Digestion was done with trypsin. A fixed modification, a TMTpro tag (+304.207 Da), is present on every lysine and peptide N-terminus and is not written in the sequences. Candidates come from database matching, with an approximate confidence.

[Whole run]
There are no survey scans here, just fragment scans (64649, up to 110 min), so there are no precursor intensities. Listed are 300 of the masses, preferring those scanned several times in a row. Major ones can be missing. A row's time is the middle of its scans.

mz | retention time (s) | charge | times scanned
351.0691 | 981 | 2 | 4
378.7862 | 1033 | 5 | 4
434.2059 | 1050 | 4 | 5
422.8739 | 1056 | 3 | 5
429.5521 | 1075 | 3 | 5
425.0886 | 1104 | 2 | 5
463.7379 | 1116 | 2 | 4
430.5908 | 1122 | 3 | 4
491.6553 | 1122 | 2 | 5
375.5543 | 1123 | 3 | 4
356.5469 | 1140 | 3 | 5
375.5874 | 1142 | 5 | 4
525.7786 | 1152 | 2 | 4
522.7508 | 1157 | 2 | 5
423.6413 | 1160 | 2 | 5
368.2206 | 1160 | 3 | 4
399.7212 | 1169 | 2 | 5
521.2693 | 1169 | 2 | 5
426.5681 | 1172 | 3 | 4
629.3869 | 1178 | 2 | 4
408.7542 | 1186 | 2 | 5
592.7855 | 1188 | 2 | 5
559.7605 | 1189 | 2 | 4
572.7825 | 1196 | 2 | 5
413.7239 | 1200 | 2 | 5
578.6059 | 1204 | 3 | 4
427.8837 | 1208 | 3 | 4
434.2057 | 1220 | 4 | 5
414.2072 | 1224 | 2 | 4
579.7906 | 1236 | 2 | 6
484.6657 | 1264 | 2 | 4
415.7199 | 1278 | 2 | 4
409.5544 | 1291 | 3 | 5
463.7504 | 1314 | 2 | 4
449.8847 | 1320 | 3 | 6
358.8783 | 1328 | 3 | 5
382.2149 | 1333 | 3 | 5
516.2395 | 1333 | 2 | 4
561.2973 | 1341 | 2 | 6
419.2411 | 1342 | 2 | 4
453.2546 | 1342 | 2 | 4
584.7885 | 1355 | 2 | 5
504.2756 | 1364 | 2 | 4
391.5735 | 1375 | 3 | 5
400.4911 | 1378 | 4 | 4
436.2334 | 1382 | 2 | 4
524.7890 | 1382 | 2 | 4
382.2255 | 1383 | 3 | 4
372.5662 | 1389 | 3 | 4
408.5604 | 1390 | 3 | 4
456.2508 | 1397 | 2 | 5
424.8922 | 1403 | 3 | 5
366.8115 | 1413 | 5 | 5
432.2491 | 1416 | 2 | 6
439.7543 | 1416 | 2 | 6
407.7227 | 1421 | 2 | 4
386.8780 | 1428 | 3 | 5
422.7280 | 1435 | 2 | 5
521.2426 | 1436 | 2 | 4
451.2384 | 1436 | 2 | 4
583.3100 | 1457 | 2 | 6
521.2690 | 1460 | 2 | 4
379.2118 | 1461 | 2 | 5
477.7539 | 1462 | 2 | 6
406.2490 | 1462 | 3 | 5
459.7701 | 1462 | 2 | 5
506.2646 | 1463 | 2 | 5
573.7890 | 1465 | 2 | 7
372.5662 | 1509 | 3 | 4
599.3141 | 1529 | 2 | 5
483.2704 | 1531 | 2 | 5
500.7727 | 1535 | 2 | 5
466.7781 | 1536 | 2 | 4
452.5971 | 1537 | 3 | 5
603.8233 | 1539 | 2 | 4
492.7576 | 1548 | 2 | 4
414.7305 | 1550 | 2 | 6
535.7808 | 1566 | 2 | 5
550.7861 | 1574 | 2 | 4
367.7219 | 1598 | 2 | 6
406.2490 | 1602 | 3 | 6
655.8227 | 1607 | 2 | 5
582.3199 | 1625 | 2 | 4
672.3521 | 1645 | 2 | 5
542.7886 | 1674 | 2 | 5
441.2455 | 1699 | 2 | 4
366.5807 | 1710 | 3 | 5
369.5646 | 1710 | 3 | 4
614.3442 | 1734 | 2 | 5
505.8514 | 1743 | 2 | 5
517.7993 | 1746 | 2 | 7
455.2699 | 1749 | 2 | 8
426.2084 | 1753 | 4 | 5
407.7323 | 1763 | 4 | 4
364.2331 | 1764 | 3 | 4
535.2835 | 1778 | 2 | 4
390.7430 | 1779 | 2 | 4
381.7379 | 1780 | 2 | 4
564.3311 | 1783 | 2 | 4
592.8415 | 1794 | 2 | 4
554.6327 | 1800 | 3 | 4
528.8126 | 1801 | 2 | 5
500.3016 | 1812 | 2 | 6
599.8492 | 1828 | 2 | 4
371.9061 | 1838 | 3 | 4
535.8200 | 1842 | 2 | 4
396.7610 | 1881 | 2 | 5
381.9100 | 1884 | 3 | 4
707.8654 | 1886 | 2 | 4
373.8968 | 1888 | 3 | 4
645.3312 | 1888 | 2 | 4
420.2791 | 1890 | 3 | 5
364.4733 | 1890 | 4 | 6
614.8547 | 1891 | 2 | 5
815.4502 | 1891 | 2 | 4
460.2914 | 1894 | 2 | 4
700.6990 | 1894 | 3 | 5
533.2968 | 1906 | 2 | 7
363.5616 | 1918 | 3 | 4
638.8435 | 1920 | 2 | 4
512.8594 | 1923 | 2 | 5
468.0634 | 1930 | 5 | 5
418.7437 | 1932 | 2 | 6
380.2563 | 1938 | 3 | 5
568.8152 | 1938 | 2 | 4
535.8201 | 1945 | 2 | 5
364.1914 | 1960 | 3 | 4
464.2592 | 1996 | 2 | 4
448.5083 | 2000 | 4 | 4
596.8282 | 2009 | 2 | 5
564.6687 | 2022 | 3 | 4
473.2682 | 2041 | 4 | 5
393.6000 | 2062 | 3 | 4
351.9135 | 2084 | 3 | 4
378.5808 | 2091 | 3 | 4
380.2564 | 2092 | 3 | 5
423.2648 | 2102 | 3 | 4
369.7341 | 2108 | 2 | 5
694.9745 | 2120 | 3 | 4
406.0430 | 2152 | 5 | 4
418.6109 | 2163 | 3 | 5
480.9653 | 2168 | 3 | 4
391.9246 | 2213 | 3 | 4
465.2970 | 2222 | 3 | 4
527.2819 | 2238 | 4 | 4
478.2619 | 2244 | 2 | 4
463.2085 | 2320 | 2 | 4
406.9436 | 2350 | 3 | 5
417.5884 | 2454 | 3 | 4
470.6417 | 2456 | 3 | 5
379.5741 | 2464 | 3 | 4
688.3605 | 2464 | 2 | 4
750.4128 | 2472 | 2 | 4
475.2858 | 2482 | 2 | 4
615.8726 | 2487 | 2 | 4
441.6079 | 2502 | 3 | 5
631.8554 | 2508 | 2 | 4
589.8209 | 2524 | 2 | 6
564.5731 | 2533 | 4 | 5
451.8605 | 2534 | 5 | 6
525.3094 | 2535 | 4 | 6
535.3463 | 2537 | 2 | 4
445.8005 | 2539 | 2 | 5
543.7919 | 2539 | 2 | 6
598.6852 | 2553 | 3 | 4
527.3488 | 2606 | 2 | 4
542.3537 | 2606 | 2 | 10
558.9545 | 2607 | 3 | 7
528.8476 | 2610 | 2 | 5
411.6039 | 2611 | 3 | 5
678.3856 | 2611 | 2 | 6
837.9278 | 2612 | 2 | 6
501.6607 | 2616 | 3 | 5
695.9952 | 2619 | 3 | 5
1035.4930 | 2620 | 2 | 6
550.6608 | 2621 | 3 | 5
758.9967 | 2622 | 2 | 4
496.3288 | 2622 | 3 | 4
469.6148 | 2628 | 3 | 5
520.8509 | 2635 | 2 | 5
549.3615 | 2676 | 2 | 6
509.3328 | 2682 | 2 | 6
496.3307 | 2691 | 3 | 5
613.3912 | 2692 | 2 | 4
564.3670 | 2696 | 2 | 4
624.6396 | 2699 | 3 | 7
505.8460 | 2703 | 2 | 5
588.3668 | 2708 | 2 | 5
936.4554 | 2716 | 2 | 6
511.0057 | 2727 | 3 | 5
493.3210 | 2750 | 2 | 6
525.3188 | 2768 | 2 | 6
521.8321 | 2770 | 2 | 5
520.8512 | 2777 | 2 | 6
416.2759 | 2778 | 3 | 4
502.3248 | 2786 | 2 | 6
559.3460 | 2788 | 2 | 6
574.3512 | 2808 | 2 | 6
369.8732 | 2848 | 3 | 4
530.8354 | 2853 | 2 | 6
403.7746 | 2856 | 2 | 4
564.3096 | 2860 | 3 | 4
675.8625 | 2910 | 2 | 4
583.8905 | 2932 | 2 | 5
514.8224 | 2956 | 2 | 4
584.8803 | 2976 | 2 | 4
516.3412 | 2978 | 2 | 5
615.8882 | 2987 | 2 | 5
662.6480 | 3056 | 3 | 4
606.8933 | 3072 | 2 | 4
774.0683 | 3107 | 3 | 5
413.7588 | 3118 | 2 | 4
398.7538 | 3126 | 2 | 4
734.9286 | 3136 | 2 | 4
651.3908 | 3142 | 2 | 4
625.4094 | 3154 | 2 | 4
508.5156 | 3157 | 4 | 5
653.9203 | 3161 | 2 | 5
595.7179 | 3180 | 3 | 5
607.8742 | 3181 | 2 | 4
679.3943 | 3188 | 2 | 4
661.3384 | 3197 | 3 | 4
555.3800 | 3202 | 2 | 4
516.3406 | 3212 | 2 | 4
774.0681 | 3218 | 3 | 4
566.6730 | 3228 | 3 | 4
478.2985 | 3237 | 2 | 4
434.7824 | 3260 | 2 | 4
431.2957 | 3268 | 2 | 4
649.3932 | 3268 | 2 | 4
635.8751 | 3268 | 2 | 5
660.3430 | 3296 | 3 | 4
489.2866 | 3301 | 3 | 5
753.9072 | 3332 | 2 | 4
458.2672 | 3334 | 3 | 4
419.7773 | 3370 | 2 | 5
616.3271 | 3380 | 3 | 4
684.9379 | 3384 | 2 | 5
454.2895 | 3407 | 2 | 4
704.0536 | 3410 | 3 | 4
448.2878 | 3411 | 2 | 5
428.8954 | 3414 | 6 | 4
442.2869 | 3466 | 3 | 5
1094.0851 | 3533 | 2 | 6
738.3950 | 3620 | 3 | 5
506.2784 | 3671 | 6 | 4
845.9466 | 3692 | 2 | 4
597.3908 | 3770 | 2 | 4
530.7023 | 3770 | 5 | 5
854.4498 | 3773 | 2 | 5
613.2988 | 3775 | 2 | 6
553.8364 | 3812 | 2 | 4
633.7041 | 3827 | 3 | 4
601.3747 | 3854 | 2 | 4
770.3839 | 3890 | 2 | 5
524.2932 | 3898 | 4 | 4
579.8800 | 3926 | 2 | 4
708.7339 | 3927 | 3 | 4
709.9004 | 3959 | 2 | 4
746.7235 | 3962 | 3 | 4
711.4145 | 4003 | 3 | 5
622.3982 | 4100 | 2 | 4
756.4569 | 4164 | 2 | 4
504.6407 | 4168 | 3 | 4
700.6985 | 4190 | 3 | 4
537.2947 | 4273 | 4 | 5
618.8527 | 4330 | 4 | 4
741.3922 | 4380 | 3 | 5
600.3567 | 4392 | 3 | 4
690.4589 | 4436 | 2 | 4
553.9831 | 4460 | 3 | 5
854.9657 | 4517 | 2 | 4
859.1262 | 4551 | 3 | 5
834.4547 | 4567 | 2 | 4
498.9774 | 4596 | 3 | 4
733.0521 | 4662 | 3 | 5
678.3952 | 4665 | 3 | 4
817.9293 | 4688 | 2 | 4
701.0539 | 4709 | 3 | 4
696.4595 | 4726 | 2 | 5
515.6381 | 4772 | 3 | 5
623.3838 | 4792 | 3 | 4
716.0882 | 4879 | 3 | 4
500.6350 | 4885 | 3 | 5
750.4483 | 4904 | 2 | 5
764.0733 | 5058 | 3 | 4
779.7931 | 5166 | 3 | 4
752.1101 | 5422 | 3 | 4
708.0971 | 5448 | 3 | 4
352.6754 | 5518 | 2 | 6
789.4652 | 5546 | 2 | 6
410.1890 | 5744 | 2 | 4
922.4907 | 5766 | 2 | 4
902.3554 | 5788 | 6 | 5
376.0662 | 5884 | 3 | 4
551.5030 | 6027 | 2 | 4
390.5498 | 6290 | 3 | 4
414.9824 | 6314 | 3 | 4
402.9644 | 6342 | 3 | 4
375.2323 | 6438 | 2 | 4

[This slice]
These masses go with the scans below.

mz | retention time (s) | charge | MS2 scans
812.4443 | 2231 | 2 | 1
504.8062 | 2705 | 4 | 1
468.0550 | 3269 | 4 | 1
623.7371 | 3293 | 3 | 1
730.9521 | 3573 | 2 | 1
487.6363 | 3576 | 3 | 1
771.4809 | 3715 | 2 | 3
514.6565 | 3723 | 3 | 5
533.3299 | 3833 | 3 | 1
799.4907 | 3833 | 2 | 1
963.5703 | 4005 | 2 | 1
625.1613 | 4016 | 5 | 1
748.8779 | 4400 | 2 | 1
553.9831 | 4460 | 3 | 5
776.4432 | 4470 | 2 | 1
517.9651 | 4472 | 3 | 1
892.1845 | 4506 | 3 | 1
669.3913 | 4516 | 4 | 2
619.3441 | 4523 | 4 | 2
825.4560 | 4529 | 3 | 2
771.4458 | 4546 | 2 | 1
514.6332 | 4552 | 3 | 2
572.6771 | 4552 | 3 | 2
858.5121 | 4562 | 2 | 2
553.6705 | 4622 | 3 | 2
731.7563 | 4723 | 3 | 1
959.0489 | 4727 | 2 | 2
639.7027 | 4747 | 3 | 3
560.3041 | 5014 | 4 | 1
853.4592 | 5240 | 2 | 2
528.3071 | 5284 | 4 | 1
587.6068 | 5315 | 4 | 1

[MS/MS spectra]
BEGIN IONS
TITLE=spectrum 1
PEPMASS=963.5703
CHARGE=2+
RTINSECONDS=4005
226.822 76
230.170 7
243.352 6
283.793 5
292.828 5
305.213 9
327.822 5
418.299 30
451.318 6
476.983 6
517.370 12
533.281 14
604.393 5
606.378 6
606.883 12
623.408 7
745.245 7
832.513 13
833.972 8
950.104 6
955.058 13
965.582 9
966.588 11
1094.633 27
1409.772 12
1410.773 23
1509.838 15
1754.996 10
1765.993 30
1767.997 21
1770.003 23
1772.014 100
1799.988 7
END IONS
Candidate: LVSIDEKPNFR (0.99)
Assigned peaks:
ion	m/z
intact tag	305.213
b1	418.299
b2	517.370
y4	533.281
b3	604.393
b5	832.513
precursor-NH3 2+	955.058
y5	965.582
y6	1094.633
y9	1409.772

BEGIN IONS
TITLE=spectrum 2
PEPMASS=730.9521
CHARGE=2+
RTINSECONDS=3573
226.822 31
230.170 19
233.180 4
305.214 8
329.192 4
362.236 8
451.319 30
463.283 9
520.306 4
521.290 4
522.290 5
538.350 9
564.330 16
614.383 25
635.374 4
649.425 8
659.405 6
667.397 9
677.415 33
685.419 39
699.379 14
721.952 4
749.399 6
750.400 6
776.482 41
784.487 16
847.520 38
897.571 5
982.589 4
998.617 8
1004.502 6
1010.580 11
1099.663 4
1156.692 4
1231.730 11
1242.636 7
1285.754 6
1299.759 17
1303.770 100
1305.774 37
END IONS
Candidate: GTTLVAYK (0.99)
Assigned peaks:
ion	m/z
intact tag	305.214
b1	362.236
y1	451.319
b2	463.283
b3	564.330
y2	614.383
b4-H2O	659.405
b4	677.415
y3	685.419
precursor-H2O 2+	721.952
b5	776.482
y4	784.487
b6	847.520
y5	897.571
a7	982.589
y6	998.617
b7	1010.580
y7	1099.663

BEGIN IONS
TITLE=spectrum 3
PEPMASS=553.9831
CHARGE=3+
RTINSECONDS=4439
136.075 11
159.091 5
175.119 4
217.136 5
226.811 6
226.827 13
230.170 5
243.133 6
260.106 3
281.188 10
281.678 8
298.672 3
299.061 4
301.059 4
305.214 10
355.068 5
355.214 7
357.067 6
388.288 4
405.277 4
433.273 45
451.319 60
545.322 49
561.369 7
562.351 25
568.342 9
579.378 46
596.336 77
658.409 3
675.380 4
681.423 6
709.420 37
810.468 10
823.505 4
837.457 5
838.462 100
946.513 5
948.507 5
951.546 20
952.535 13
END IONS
Candidate: QYLPQM[Oxidation]QK (0.80)
Assigned peaks:
ion	m/z
Imm-Y	136.075
y2-NH3 2+	281.678
intact tag	305.214
a1	405.277
b1	433.273
y1	451.319
y2-H2O	561.369
y2-NH3	562.351
a2	568.342
y2	579.378
b2	596.336
a3	681.423
b3	709.420

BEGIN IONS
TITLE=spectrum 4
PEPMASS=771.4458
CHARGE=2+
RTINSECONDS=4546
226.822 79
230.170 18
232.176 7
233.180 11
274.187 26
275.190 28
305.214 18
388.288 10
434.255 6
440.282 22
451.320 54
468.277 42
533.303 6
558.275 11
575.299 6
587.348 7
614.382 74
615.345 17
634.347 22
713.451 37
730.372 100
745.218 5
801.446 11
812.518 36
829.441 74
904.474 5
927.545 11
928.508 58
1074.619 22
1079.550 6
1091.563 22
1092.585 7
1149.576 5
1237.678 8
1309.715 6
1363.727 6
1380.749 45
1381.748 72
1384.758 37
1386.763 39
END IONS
Candidate: YFDVVYK (0.99)
Assigned peaks:
ion	m/z
intact tag	305.214
a1	440.282
y1	451.320
b1	468.277
a2	587.348
y2	614.382
b2	615.345
y3	713.451
b3	730.372
a4	801.446
y4	812.518
b4	829.441
y5	927.545
b5	928.508
y6	1074.619
b6	1091.563

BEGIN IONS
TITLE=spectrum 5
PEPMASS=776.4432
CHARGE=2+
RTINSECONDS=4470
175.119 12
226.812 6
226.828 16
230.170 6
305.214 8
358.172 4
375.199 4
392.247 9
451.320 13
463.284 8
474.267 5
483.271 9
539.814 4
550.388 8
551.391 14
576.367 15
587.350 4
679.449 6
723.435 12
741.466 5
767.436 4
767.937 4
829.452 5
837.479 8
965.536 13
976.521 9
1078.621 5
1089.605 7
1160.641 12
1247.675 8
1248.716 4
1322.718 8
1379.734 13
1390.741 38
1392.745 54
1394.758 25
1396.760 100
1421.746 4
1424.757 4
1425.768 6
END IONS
Candidate: SALFNQIVAER (0.99)
Assigned peaks:
ion	m/z
y1	175.119
intact tag	305.214
y3-NH3	358.172
y3	375.199
b1	392.247
b2	463.284
y4	474.267
b3	576.367
y5	587.350
b4	723.435
precursor-H2O 2+	767.436
precursor-NH3 2+	767.937
y7	829.452
b5	837.479
b6	965.536
y8	976.521
b7	1078.621
y9	1089.605
y10	1160.641
b9	1248.716

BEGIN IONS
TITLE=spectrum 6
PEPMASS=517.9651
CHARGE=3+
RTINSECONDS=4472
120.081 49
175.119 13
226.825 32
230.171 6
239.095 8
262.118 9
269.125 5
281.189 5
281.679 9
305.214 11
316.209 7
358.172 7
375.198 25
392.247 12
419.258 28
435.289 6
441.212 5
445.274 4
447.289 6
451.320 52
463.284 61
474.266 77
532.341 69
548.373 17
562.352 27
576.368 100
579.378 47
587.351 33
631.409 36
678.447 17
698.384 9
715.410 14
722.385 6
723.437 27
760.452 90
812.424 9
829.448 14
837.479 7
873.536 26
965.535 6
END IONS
Same neutral mass as scan 5, in a different charge state and at about the same time. The peaks in common include that scan's b4, b5, b6, y1, y3, y4, y5 and y7.
Candidate: SALFNQIVAER (0.99)
Assigned peaks:
ion	m/z
Imm-F	120.081
y1	175.119
int(FN)	262.118
intact tag	305.214
y3-NH3	358.172
y3	375.198
b1	392.247
a2	435.289
b2-H2O	445.274
b2	463.284
y4	474.266
a3	548.373
b3	576.368
y5	587.351
y6-NH3	698.384
y6	715.410
b4	723.437
y7-NH3	812.424
y7	829.448
b5	837.479
b6	965.535
Probable co-eluting peptide: NLVELVQK [z=3] - y1 451.320, b2 532.341, y2 579.378, b3 631.409, y3 678.447, b4 760.452, b5 873.536

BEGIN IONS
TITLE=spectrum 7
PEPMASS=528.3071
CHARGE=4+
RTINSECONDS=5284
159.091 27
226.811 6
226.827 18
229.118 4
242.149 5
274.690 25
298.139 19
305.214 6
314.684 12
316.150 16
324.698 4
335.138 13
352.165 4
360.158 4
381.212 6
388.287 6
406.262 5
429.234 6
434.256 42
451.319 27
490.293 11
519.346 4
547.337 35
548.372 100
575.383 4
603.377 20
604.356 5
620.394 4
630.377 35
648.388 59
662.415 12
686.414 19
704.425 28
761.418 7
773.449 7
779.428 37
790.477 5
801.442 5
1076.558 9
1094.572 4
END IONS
Candidate: EITMLDSLLQNPK (0.99)
Assigned peaks:
ion	m/z
int(LD)	229.118
int(LQ)	242.149
y2 2+	274.690
int(LDS-H2O)	298.139
intact tag	305.214
int(LDS)	316.150
int(MLD)	360.158
a1	406.262
int(LDSL)	429.234
b1	434.256
y1	451.319
a2	519.346
b2	547.337
y2	548.372
a3	620.394
b3-H2O	630.377
b3	648.388
y3	662.415
b4-H2O	761.418
y4-NH3	773.449
b4	779.428
y4	790.477
b7-H2O	1076.558
b7	1094.572

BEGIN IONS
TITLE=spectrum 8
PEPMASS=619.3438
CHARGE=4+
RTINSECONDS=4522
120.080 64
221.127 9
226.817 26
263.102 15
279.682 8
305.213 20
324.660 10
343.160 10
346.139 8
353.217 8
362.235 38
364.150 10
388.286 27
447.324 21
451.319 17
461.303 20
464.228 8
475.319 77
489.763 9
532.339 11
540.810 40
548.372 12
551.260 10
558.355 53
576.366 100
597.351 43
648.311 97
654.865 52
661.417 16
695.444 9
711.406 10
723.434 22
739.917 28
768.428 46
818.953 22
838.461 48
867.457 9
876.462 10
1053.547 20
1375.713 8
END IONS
Candidate: GITFDTGGLDIKPSSAMR (0.99)
Assigned peaks:
ion	m/z
Imm-F	120.080
int(FD)	263.102
intact tag	305.213
y6 2+	324.660
int(GGLD)	343.160
int(TFD-H2O)	346.139
b1	362.235
int(TFD)	364.150
a2	447.324
y4	464.228
b2	475.319
y7 2+	540.810
a3	548.372
y5	551.260
b3-H2O	558.355
b3	576.366
y8 2+	597.351
y6	648.311
y9 2+	654.865
int(DIK)	661.417
y10 2+	711.406
b4	723.434
y11 2+	739.917
y12 2+	768.428
y13 2+	818.953
b5	838.461
y14-H2O 2+	867.457
y14 2+	876.462
b8	1053.547

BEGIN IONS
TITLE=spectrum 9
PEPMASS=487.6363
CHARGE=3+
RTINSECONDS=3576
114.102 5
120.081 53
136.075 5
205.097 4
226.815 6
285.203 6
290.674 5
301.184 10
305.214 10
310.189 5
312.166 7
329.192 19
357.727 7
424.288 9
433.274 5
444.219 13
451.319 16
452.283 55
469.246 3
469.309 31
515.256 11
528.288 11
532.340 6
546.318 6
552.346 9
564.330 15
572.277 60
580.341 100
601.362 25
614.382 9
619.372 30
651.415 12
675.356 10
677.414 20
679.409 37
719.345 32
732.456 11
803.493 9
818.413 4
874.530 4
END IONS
Same neutral mass as scan 2, at another charge and at about the same time. Shared peaks include scan 2's b3, b4, y1 and y2.
Candidate: GTTLVAYK (0.90)
Assigned peaks:
ion	m/z
Imm-Y	136.075
intact tag	305.214
y1	451.319
b3-H2O	546.318
b3	564.330
y2	614.382
b4	677.414

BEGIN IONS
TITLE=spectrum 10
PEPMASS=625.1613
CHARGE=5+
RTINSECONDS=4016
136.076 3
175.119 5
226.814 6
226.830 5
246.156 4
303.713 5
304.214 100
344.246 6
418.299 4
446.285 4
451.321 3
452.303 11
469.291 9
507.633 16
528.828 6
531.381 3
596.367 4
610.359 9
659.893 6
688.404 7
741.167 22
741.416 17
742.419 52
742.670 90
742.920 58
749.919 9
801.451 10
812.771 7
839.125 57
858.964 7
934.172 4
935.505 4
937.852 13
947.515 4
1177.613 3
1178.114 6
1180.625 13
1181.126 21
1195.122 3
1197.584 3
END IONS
Candidate: IIRPSANYVGPEDRPFVALDKR (0.99)
Assigned peaks:
ion	m/z
Imm-Y	136.076
y1	175.119
y2 2+	304.214
b3 2+	344.246
b1	418.299
y9 3+	469.291
y10 3+	507.633
b7 2+	528.828
b2	531.381
b8 2+	610.359
b9 2+	659.893
b10 2+	688.404
b12 2+	801.451
b20 3+	839.125
b13 2+	858.964

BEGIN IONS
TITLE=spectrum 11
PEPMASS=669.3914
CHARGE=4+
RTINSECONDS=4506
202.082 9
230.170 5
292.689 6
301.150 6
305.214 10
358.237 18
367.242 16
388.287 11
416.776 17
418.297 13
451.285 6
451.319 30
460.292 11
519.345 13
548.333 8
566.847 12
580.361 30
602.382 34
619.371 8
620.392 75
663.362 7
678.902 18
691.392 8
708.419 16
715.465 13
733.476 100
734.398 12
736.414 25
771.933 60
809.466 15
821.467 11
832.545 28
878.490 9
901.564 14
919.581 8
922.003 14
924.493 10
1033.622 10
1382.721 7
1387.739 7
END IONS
Candidate: LTTLVSNVADKDTQEK (0.99)
Assigned peaks:
ion	m/z
int(SN)	202.082
int(VSN)	301.150
intact tag	305.214
b1	418.297
y1	451.319
b2	519.345
int(DK)	548.333
y2	580.361
b3-H2O	602.382
int(ADK)	619.371
b3	620.392
int(DKD)	663.362
y6 2+	678.902
y3-NH3	691.392
y3	708.419
b4-H2O	715.465
b4	733.476
int(ADKD)	734.398
y7 2+	736.414
y8 2+	771.933
y4	809.466
y9 2+	821.467
b5	832.545
y10 2+	878.490
b6-H2O	901.564
b6	919.581
y11 2+	922.003
y5	924.493
b7	1033.622

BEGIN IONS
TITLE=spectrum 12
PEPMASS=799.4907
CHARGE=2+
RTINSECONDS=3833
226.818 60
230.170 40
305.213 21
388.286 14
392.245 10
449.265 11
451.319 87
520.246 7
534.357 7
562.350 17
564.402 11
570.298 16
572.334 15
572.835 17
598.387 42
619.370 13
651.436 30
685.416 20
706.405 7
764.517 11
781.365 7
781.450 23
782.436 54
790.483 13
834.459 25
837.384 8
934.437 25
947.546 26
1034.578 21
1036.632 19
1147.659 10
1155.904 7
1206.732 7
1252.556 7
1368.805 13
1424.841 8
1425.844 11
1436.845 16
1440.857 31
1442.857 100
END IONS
Candidate: SGLGSQISLK (0.99)
Assigned peaks:
ion	m/z
intact tag	305.213
b1	392.245
b2	449.265
y1	451.319
a3	534.357
b3	562.350
y2	564.402
b4	619.370
y3	651.436
b5	706.405
y4	764.517
precursor-H2O 2+	790.483
b6	834.459
b7	947.546
b8	1034.578
y7	1036.632
b9	1147.659
y9	1206.732

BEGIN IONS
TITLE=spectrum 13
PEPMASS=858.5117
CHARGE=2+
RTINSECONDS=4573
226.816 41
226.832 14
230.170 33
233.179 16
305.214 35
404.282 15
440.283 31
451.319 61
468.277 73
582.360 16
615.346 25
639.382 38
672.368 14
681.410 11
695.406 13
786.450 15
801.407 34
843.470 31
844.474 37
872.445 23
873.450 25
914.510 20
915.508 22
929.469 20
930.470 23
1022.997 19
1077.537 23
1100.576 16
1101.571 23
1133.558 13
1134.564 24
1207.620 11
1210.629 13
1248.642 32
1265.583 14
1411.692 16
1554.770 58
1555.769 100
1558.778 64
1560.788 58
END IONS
Candidate: VGGTVLEGFTK (0.60)
Assigned peaks:
ion	m/z
intact tag	305.214
b1	404.282
y1	451.319
Probable co-eluting peptide: YFGEAGFGMK [z=2] - y2 582.360, b2 615.346, y3 639.382, b3 672.368, y4 786.450, b4 801.407, y5 843.470, b5 872.445, y6 914.510, b6 929.469, y8 1100.576, b8 1133.558

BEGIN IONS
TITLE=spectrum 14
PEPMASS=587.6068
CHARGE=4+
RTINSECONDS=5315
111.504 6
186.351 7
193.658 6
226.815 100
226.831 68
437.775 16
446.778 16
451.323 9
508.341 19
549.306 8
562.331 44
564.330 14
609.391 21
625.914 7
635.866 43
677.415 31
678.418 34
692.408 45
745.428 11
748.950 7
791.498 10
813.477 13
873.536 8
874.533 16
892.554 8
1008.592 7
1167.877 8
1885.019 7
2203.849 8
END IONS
Candidate: KAAEDFLLELTGK (0.99)
Assigned peaks:
ion	m/z
y1	451.323
y2	508.341
b5 2+	562.331
y3	609.391
b6 2+	635.866
b7 2+	692.408
b8 2+	748.950
b9 2+	813.477

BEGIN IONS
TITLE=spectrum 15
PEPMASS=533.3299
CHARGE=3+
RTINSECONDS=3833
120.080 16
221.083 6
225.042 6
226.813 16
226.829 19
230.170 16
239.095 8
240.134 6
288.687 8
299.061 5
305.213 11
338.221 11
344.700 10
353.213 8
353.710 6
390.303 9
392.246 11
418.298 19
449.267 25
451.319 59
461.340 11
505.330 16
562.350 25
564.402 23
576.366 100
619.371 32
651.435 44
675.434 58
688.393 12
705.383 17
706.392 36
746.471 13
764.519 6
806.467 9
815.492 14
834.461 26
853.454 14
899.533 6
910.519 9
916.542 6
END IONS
The same neutral mass as scan 12, in a different charge state and at about the same time. The peaks in common include that scan's b2, b3, b4, b6, y1, y2, y3 and y4.
Candidate: SGLGSQISLK (0.99)
Assigned peaks:
ion	m/z
intact tag	305.213
b1	392.246
b2	449.267
y1	451.319
b3	562.350
y2	564.402
b4	619.371
y3	651.435
b5-H2O	688.393
y4	764.519
a6	806.467
b6	834.461

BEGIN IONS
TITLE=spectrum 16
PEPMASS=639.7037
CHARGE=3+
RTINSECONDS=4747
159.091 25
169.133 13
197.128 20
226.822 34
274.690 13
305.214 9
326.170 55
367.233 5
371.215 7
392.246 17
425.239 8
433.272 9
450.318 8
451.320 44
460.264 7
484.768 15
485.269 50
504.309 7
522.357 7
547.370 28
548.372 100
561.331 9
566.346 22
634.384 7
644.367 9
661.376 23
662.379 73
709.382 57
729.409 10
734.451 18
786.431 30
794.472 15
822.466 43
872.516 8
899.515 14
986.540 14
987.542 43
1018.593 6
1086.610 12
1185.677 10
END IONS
Candidate: SPYGIPVIGYDK (0.99)
Assigned peaks:
ion	m/z
intact tag	305.214
int(GIPV)	367.233
b1	392.246
y1	451.320
y2	566.346
b4	709.382
y3	729.409
y4	786.431
a5	794.472
b5	822.466
y5	899.515
b7	1018.593
Probable co-eluting peptide: QAGTPIDVVWPK [z=3] - b2 504.309, y2 548.372, b3 561.331, b4 662.379, y3 734.451, b6 872.516, b7 987.542, b8 1086.610, b9 1185.677

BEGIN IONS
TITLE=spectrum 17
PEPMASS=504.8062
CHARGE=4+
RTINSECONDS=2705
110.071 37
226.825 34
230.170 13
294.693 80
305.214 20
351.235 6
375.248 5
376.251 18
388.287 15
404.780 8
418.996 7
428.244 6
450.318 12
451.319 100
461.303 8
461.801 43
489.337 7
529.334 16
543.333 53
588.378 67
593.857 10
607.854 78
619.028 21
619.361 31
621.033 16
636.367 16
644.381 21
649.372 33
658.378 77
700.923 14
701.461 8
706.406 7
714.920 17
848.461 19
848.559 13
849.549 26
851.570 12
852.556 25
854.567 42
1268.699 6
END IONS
Candidate: AKGGYETLHK (0.99)
Assigned peaks:
ion	m/z
Imm-H	110.071
y2 2+	294.693
intact tag	305.214
y3 2+	351.235
b1	376.251
b2 2+	404.780
y1	451.319
b4 2+	461.801
b5 2+	543.333
y2	588.378
b6 2+	607.854
b7-H2O 2+	649.372
b7 2+	658.378
y3	701.461
b8-NH3 2+	706.406
b8 2+	714.920

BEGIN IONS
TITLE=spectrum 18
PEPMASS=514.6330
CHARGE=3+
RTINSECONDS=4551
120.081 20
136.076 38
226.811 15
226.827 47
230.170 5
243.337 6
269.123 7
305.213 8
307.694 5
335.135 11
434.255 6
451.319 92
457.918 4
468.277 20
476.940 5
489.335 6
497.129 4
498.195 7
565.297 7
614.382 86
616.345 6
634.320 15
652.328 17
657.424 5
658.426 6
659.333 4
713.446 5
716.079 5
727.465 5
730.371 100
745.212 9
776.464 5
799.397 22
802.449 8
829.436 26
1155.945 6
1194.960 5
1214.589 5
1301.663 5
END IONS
Same neutral mass as scan 4, in a different charge state and at about the same time. Recurring here: that scan's b1, b3, b4, y1, y2 and y3.
Candidate: YFDVVYK (0.95)
Assigned peaks:
ion	m/z
Imm-F	120.081
Imm-Y	136.076
intact tag	305.213
y2 2+	307.694
y1	451.319
b1	468.277
y2	614.382
y3	713.446
b3	730.371
b4	829.436

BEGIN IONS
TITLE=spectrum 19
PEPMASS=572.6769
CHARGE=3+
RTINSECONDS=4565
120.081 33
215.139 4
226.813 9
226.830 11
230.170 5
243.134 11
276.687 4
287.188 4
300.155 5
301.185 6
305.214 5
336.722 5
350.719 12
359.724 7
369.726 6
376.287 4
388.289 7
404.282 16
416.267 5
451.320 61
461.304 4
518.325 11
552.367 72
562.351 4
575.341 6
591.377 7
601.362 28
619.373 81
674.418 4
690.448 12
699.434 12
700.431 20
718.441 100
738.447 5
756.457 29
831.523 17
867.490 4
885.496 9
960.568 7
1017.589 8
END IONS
Candidate: VGGTVLEGFTK (0.99)
Assigned peaks:
ion	m/z
Imm-F	120.081
int(LE-CO)	215.139
int(LE)	243.134
y2 2+	276.687
int(LEG)	300.155
intact tag	305.214
y4-H2O 2+	369.726
a1	376.287
b1	404.282
y1	451.320
b2	461.304
b3	518.325
y2	552.367
a4	591.377
b4-H2O	601.362
b4	619.373
a5	690.448
y3	699.434
b5-H2O	700.431
b5	718.441
y4-H2O	738.447
y4	756.457
b6	831.523
y5-H2O	867.490
y5	885.496
b7	960.568
b8	1017.589

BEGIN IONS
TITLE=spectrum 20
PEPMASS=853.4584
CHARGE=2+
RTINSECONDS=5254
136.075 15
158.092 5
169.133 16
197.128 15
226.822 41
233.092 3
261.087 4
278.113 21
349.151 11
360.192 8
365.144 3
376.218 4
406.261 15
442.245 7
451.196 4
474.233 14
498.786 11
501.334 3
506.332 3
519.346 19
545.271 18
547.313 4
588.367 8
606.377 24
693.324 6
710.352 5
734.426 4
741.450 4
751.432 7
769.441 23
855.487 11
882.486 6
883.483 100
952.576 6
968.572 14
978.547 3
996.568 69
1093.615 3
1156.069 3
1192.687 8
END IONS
Candidate: TISYNLPVYNAF (0.99)
Assigned peaks:
ion	m/z
Imm-Y	136.075
int(PV-CO)	169.133
int(PV)	197.128
int(YN)	278.113
int(YNA)	349.151
int(PVY)	360.192
int(SYN)	365.144
b1	406.261
int(PVYN)	474.233
b2-H2O	501.334
b2	519.346
int(PVYNA)	545.271
b3-H2O	588.367
b3	606.377
y6-NH3	693.324
y6	710.352
a4	741.450
b4-H2O	751.432
b4	769.441
a5	855.487
b5	883.483
a6	968.572
b6	996.568
b7	1093.615
b8	1192.687

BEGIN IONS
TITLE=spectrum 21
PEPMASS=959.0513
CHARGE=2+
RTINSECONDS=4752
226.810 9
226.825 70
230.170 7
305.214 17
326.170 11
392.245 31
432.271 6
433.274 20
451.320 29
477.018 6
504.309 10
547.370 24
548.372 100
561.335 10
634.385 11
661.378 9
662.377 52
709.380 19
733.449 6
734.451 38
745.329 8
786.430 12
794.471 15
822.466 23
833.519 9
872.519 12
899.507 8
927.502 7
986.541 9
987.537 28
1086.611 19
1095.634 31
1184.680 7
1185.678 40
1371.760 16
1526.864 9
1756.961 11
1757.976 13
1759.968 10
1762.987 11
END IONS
Same neutral mass as scan 16, at another charge and at about the same time. The peaks in common include that scan's b1, b4, b5, y1, y4 and y5.
Candidate: SPYGIPVIGYDK (0.99)
Assigned peaks:
ion	m/z
intact tag	305.214
b1	392.245
y1	451.320
b4	709.380
y4	786.430
a5	794.471
b5	822.466
y5	899.507
y7	1095.634

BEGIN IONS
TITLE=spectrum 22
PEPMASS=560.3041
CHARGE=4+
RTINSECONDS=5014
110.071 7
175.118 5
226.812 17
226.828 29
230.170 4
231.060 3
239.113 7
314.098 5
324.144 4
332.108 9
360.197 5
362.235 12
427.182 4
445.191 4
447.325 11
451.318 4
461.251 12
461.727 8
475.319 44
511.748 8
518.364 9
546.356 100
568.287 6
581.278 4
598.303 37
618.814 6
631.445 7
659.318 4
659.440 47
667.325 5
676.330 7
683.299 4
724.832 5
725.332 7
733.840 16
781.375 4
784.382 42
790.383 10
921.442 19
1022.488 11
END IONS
Candidate: GLALLDDTLTHWHTNAR (0.99)
Assigned peaks:
ion	m/z
Imm-H	110.071
y1	175.118
int(DD)	231.060
int(TH)	239.113
int(DDT-H2O)	314.098
int(HW)	324.144
int(DDT)	332.108
y3	360.197
b1	362.235
int(LDDT)	445.191
a2	447.325
b2	475.319
y8 2+	511.748
a3	518.364
b3	546.356
y9 2+	568.287
y5-NH3	581.278
y5	598.303
y10 2+	618.814
a4	631.445
b4	659.440
y11-H2O 2+	667.325
y11 2+	676.330
y12-H2O 2+	724.832
y12-NH3 2+	725.332
y12 2+	733.840
y13-H2O 2+	781.375
y6	784.382
y13 2+	790.383
y7	921.442
y8	1022.488

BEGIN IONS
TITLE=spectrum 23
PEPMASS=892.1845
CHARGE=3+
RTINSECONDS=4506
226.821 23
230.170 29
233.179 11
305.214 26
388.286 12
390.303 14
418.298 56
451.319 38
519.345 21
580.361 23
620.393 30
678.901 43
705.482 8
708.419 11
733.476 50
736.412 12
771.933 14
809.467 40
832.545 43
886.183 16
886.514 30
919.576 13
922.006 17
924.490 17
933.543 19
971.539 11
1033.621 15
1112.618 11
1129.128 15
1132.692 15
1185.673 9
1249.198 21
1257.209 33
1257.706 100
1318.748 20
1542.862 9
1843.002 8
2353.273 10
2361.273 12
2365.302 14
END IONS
The same neutral mass as scan 11, at another charge and at about the same time. Shared peaks include that scan's y2, y3, y4, y5, y6 2+, y7 2+, y8 2+ and y11 2+.
Candidate: LTTLVSNVADKDTQEK (0.99)
Assigned peaks:
ion	m/z
intact tag	305.214
a1	390.303
b1	418.298
y1	451.319
b2	519.345
y2	580.361
b3	620.393
y6 2+	678.901
a4	705.482
y3	708.419
b4	733.476
y7 2+	736.412
y8 2+	771.933
y4	809.467
b5	832.545
precursor-H2O 3+	886.183
precursor-NH3 3+	886.514
b6	919.576
y11 2+	922.006
y5	924.490
b12 2+	933.543
y12 2+	971.539
b7	1033.621
b15 2+	1112.618
y15 2+	1129.128
b8	1132.692
b10	1318.748
y8	1542.862
y11	1843.002

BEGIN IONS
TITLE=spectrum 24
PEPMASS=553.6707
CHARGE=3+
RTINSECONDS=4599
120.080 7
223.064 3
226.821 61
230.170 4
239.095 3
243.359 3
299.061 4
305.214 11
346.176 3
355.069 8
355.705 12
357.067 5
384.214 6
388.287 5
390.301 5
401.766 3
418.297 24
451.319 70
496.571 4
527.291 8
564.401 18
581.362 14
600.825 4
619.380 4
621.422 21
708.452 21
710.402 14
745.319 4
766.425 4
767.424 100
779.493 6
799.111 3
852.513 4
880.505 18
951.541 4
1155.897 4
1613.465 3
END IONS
Candidate: LYEGLASGLK (0.99)
Assigned peaks:
ion	m/z
intact tag	305.214
a1	390.301
b1	418.297
y1	451.319
y2	564.401
b2	581.362
y3	621.422
y4	708.452
b3	710.402
b4	767.424
y5	779.493
a5	852.513
b5	880.505
b6	951.541

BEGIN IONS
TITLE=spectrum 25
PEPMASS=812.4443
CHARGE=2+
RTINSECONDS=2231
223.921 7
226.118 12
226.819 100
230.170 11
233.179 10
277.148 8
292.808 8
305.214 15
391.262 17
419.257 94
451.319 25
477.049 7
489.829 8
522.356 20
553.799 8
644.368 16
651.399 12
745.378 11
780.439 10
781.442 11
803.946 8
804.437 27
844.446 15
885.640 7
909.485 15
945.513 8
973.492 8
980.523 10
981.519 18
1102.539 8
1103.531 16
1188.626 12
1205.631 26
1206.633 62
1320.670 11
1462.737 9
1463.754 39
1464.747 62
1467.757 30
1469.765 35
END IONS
Candidate: NPQAEEEAK (0.99)
Assigned peaks:
ion	m/z
intact tag	305.214
a1	391.262
b1	419.257
y1	451.319
y2	522.356
b3	644.368
y3	651.399
y4	780.439
b5	844.446
y5	909.485
b6	973.492
y6	980.523
b7	1102.539
y8	1205.631

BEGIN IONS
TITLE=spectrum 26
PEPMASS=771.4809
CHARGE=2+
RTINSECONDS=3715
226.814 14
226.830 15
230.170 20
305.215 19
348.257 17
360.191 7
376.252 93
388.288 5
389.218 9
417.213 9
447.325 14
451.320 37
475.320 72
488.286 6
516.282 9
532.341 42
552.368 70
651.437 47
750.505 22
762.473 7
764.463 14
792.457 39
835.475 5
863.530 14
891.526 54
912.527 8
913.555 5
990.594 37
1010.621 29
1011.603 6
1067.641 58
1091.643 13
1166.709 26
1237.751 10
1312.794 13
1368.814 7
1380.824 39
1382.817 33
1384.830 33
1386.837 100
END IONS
Candidate: AVGPYVVTK (0.99)
Assigned peaks:
ion	m/z
intact tag	305.215
a1	348.257
int(PYV)	360.191
b1	376.252
int(VGPY)	417.213
a2	447.325
y1	451.320
b2	475.320
b3	532.341
y2	552.368
y3	651.437
y4	750.505
precursor-H2O 2+	762.473
a5	764.463
b5	792.457
a6	863.530
b6	891.526
b7	990.594
y6	1010.621
y7	1067.641
b8	1091.643
y8	1166.709

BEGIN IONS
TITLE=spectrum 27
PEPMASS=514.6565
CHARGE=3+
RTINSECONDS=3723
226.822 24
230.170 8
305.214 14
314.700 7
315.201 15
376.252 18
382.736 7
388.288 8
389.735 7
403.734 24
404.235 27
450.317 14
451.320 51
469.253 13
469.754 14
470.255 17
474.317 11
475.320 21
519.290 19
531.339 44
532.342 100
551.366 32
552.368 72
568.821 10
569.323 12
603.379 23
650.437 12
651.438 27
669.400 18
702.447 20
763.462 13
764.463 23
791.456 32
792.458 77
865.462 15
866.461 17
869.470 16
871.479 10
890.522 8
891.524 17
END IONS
Same neutral mass as scan 26, in a different charge state and at about the same time. The peaks in common include scan 26's b1, b2, b3, b5, b6, y1, y2 and y3.
Candidate: AVGPYVVTK (0.99)
Assigned peaks:
ion	m/z
intact tag	305.214
b1	376.252
y1	451.320
b2	475.320
b3	532.342
y2	552.368
y3	651.438
a5	764.463
b5	792.458
b6	891.524

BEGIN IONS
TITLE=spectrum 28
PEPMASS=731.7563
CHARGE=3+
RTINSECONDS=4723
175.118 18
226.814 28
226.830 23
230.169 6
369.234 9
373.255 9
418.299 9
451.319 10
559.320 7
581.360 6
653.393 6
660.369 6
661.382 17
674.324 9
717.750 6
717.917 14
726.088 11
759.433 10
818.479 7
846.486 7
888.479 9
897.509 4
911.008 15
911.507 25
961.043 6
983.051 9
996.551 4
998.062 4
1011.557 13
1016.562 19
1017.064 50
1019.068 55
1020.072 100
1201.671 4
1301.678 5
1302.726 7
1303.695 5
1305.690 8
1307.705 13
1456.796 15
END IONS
Candidate: LYRPGTSILEVTGEVVR (0.99)
Assigned peaks:
ion	m/z
y1	175.118
b3 2+	369.234
y3	373.255
b1	418.299
y5	559.320
b2	581.360
b9 2+	653.393
y6	660.369
b10 2+	717.917
precursor-NH3 3+	726.088
y7	759.433
b13 2+	846.486
y8	888.479
b14 2+	911.008
b14 2+ M+1	911.507
y11	1201.671
y12	1302.726
y14	1456.796

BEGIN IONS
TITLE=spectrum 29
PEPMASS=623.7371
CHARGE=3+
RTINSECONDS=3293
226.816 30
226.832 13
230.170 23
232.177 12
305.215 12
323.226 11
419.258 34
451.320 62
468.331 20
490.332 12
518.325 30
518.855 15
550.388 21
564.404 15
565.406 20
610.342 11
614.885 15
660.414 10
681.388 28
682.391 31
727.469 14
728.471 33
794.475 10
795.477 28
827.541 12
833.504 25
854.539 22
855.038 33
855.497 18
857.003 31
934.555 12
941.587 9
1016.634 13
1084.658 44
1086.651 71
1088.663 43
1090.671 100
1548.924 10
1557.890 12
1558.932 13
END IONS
Candidate: KVVTPADVK (0.99)
Assigned peaks:
ion	m/z
intact tag	305.215
y1	451.320
b3 2+	468.331
b4 2+	518.855
y2	550.388
b7 2+	660.414
y5	833.504
y6	934.555

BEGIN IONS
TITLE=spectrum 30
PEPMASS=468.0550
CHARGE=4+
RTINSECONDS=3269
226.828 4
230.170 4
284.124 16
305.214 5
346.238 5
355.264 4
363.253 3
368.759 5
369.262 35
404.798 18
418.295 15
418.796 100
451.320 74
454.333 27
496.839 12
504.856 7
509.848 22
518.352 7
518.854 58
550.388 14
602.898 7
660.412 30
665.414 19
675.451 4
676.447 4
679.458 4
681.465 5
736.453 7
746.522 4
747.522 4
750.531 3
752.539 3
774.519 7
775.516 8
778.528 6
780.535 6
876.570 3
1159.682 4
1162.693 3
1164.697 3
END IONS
The same neutral mass as scan 29, at another charge and at about the same time. Recurring here: that scan's b4 2+, b7 2+, y1 and y2.
Candidate: KVVTPADVK (0.99)
Assigned peaks:
ion	m/z
int(PAD)	284.124
intact tag	305.214
b1 2+	369.262
b2 2+	418.796
y1	451.320
b4-H2O 2+	509.848
b4 2+	518.854
y2	550.388
b6 2+	602.898
b7 2+	660.412
y3	665.414
y4	736.453

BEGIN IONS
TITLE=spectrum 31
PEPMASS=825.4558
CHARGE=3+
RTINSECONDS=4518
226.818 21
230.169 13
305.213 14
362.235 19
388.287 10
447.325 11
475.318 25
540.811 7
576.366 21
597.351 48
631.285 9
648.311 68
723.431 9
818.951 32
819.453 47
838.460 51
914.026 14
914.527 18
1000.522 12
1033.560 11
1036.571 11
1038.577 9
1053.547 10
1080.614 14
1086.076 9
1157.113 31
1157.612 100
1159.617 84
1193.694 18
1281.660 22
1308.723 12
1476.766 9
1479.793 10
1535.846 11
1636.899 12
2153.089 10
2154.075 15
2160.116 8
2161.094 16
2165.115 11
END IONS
Same neutral mass as scan 8, at another charge and at about the same time. Shared peaks include scan 8's b3, b4, b5, b8, y6, y7 2+, y8 2+ and y13 2+.
Candidate: GITFDTGGLDIKPSSAMR (0.99)
Assigned peaks:
ion	m/z
intact tag	305.213
b1	362.235
a2	447.325
b2	475.318
y7 2+	540.811
b3	576.366
y8 2+	597.351
y6-NH3	631.285
y6	648.311
b4	723.431
y13 2+	818.951
precursor-H2O 3+	819.453
b5	838.460
b12 2+	914.026
b12 2+ M+1	914.527
y16 2+	1000.522
b8	1053.547
y7	1080.614
y8	1193.694
b10	1281.660
y9	1308.723
y12	1535.846
y13	1636.899

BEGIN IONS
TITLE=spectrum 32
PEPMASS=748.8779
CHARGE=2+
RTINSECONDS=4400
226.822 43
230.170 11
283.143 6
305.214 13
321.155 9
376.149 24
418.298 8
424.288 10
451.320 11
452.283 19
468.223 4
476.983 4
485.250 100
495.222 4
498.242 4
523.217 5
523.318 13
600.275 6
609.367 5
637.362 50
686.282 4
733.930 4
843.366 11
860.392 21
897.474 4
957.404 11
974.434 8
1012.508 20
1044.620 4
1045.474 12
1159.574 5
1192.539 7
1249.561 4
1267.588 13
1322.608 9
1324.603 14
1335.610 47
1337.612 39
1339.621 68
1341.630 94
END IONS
Candidate: FANPYDFYR (0.99)
Assigned peaks:
ion	m/z
intact tag	305.214
y2-NH3	321.155
int(PYD)	376.149
a1	424.288
b1	452.283
y3-NH3	468.223
y3	485.250
int(PYDF)	523.217
b2	523.318
y4	600.275
a3	609.367
b3	637.362
int(PYDFY)	686.282
y6-NH3	843.366
y6	860.392
b5	897.474
y7-NH3	957.404
y7	974.434
b6	1012.508
y8	1045.474
b7	1159.574

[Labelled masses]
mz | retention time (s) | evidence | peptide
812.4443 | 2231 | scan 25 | NPQAEEEAK
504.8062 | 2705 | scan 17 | AKGGYETLHK
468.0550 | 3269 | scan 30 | KVVTPADVK
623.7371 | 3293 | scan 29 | KVVTPADVK
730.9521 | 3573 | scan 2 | GTTLVAYK
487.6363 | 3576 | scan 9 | GTTLVAYK
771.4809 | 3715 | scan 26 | AVGPYVVTK
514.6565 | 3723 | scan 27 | AVGPYVVTK
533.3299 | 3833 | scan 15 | SGLGSQISLK
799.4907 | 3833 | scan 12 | SGLGSQISLK
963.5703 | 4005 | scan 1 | LVSIDEKPNFR
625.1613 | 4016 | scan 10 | IIRPSANYVGPEDRPFVALDKR
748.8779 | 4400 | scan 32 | FANPYDFYR
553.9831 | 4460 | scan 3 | QYLPQM[Oxidation]QK (uncertain)
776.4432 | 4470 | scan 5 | SALFNQIVAER
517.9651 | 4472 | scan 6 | SALFNQIVAER
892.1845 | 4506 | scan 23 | LTTLVSNVADKDTQEK
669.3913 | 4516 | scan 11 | LTTLVSNVADKDTQEK
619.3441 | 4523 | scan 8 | GITFDTGGLDIKPSSAMR
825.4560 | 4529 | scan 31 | GITFDTGGLDIKPSSAMR
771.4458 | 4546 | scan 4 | YFDVVYK
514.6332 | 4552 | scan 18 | YFDVVYK
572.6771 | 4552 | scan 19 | VGGTVLEGFTK
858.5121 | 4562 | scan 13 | VGGTVLEGFTK (uncertain)
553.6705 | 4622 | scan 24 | LYEGLASGLK
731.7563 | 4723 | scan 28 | LYRPGTSILEVTGEVVR
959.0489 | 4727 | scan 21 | SPYGIPVIGYDK
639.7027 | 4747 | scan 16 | SPYGIPVIGYDK
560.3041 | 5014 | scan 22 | GLALLDDTLTHWHTNAR
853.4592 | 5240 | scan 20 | TISYNLPVYNAF
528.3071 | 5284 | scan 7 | EITMLDSLLQNPK
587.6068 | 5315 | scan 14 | KAAEDFLLELTGK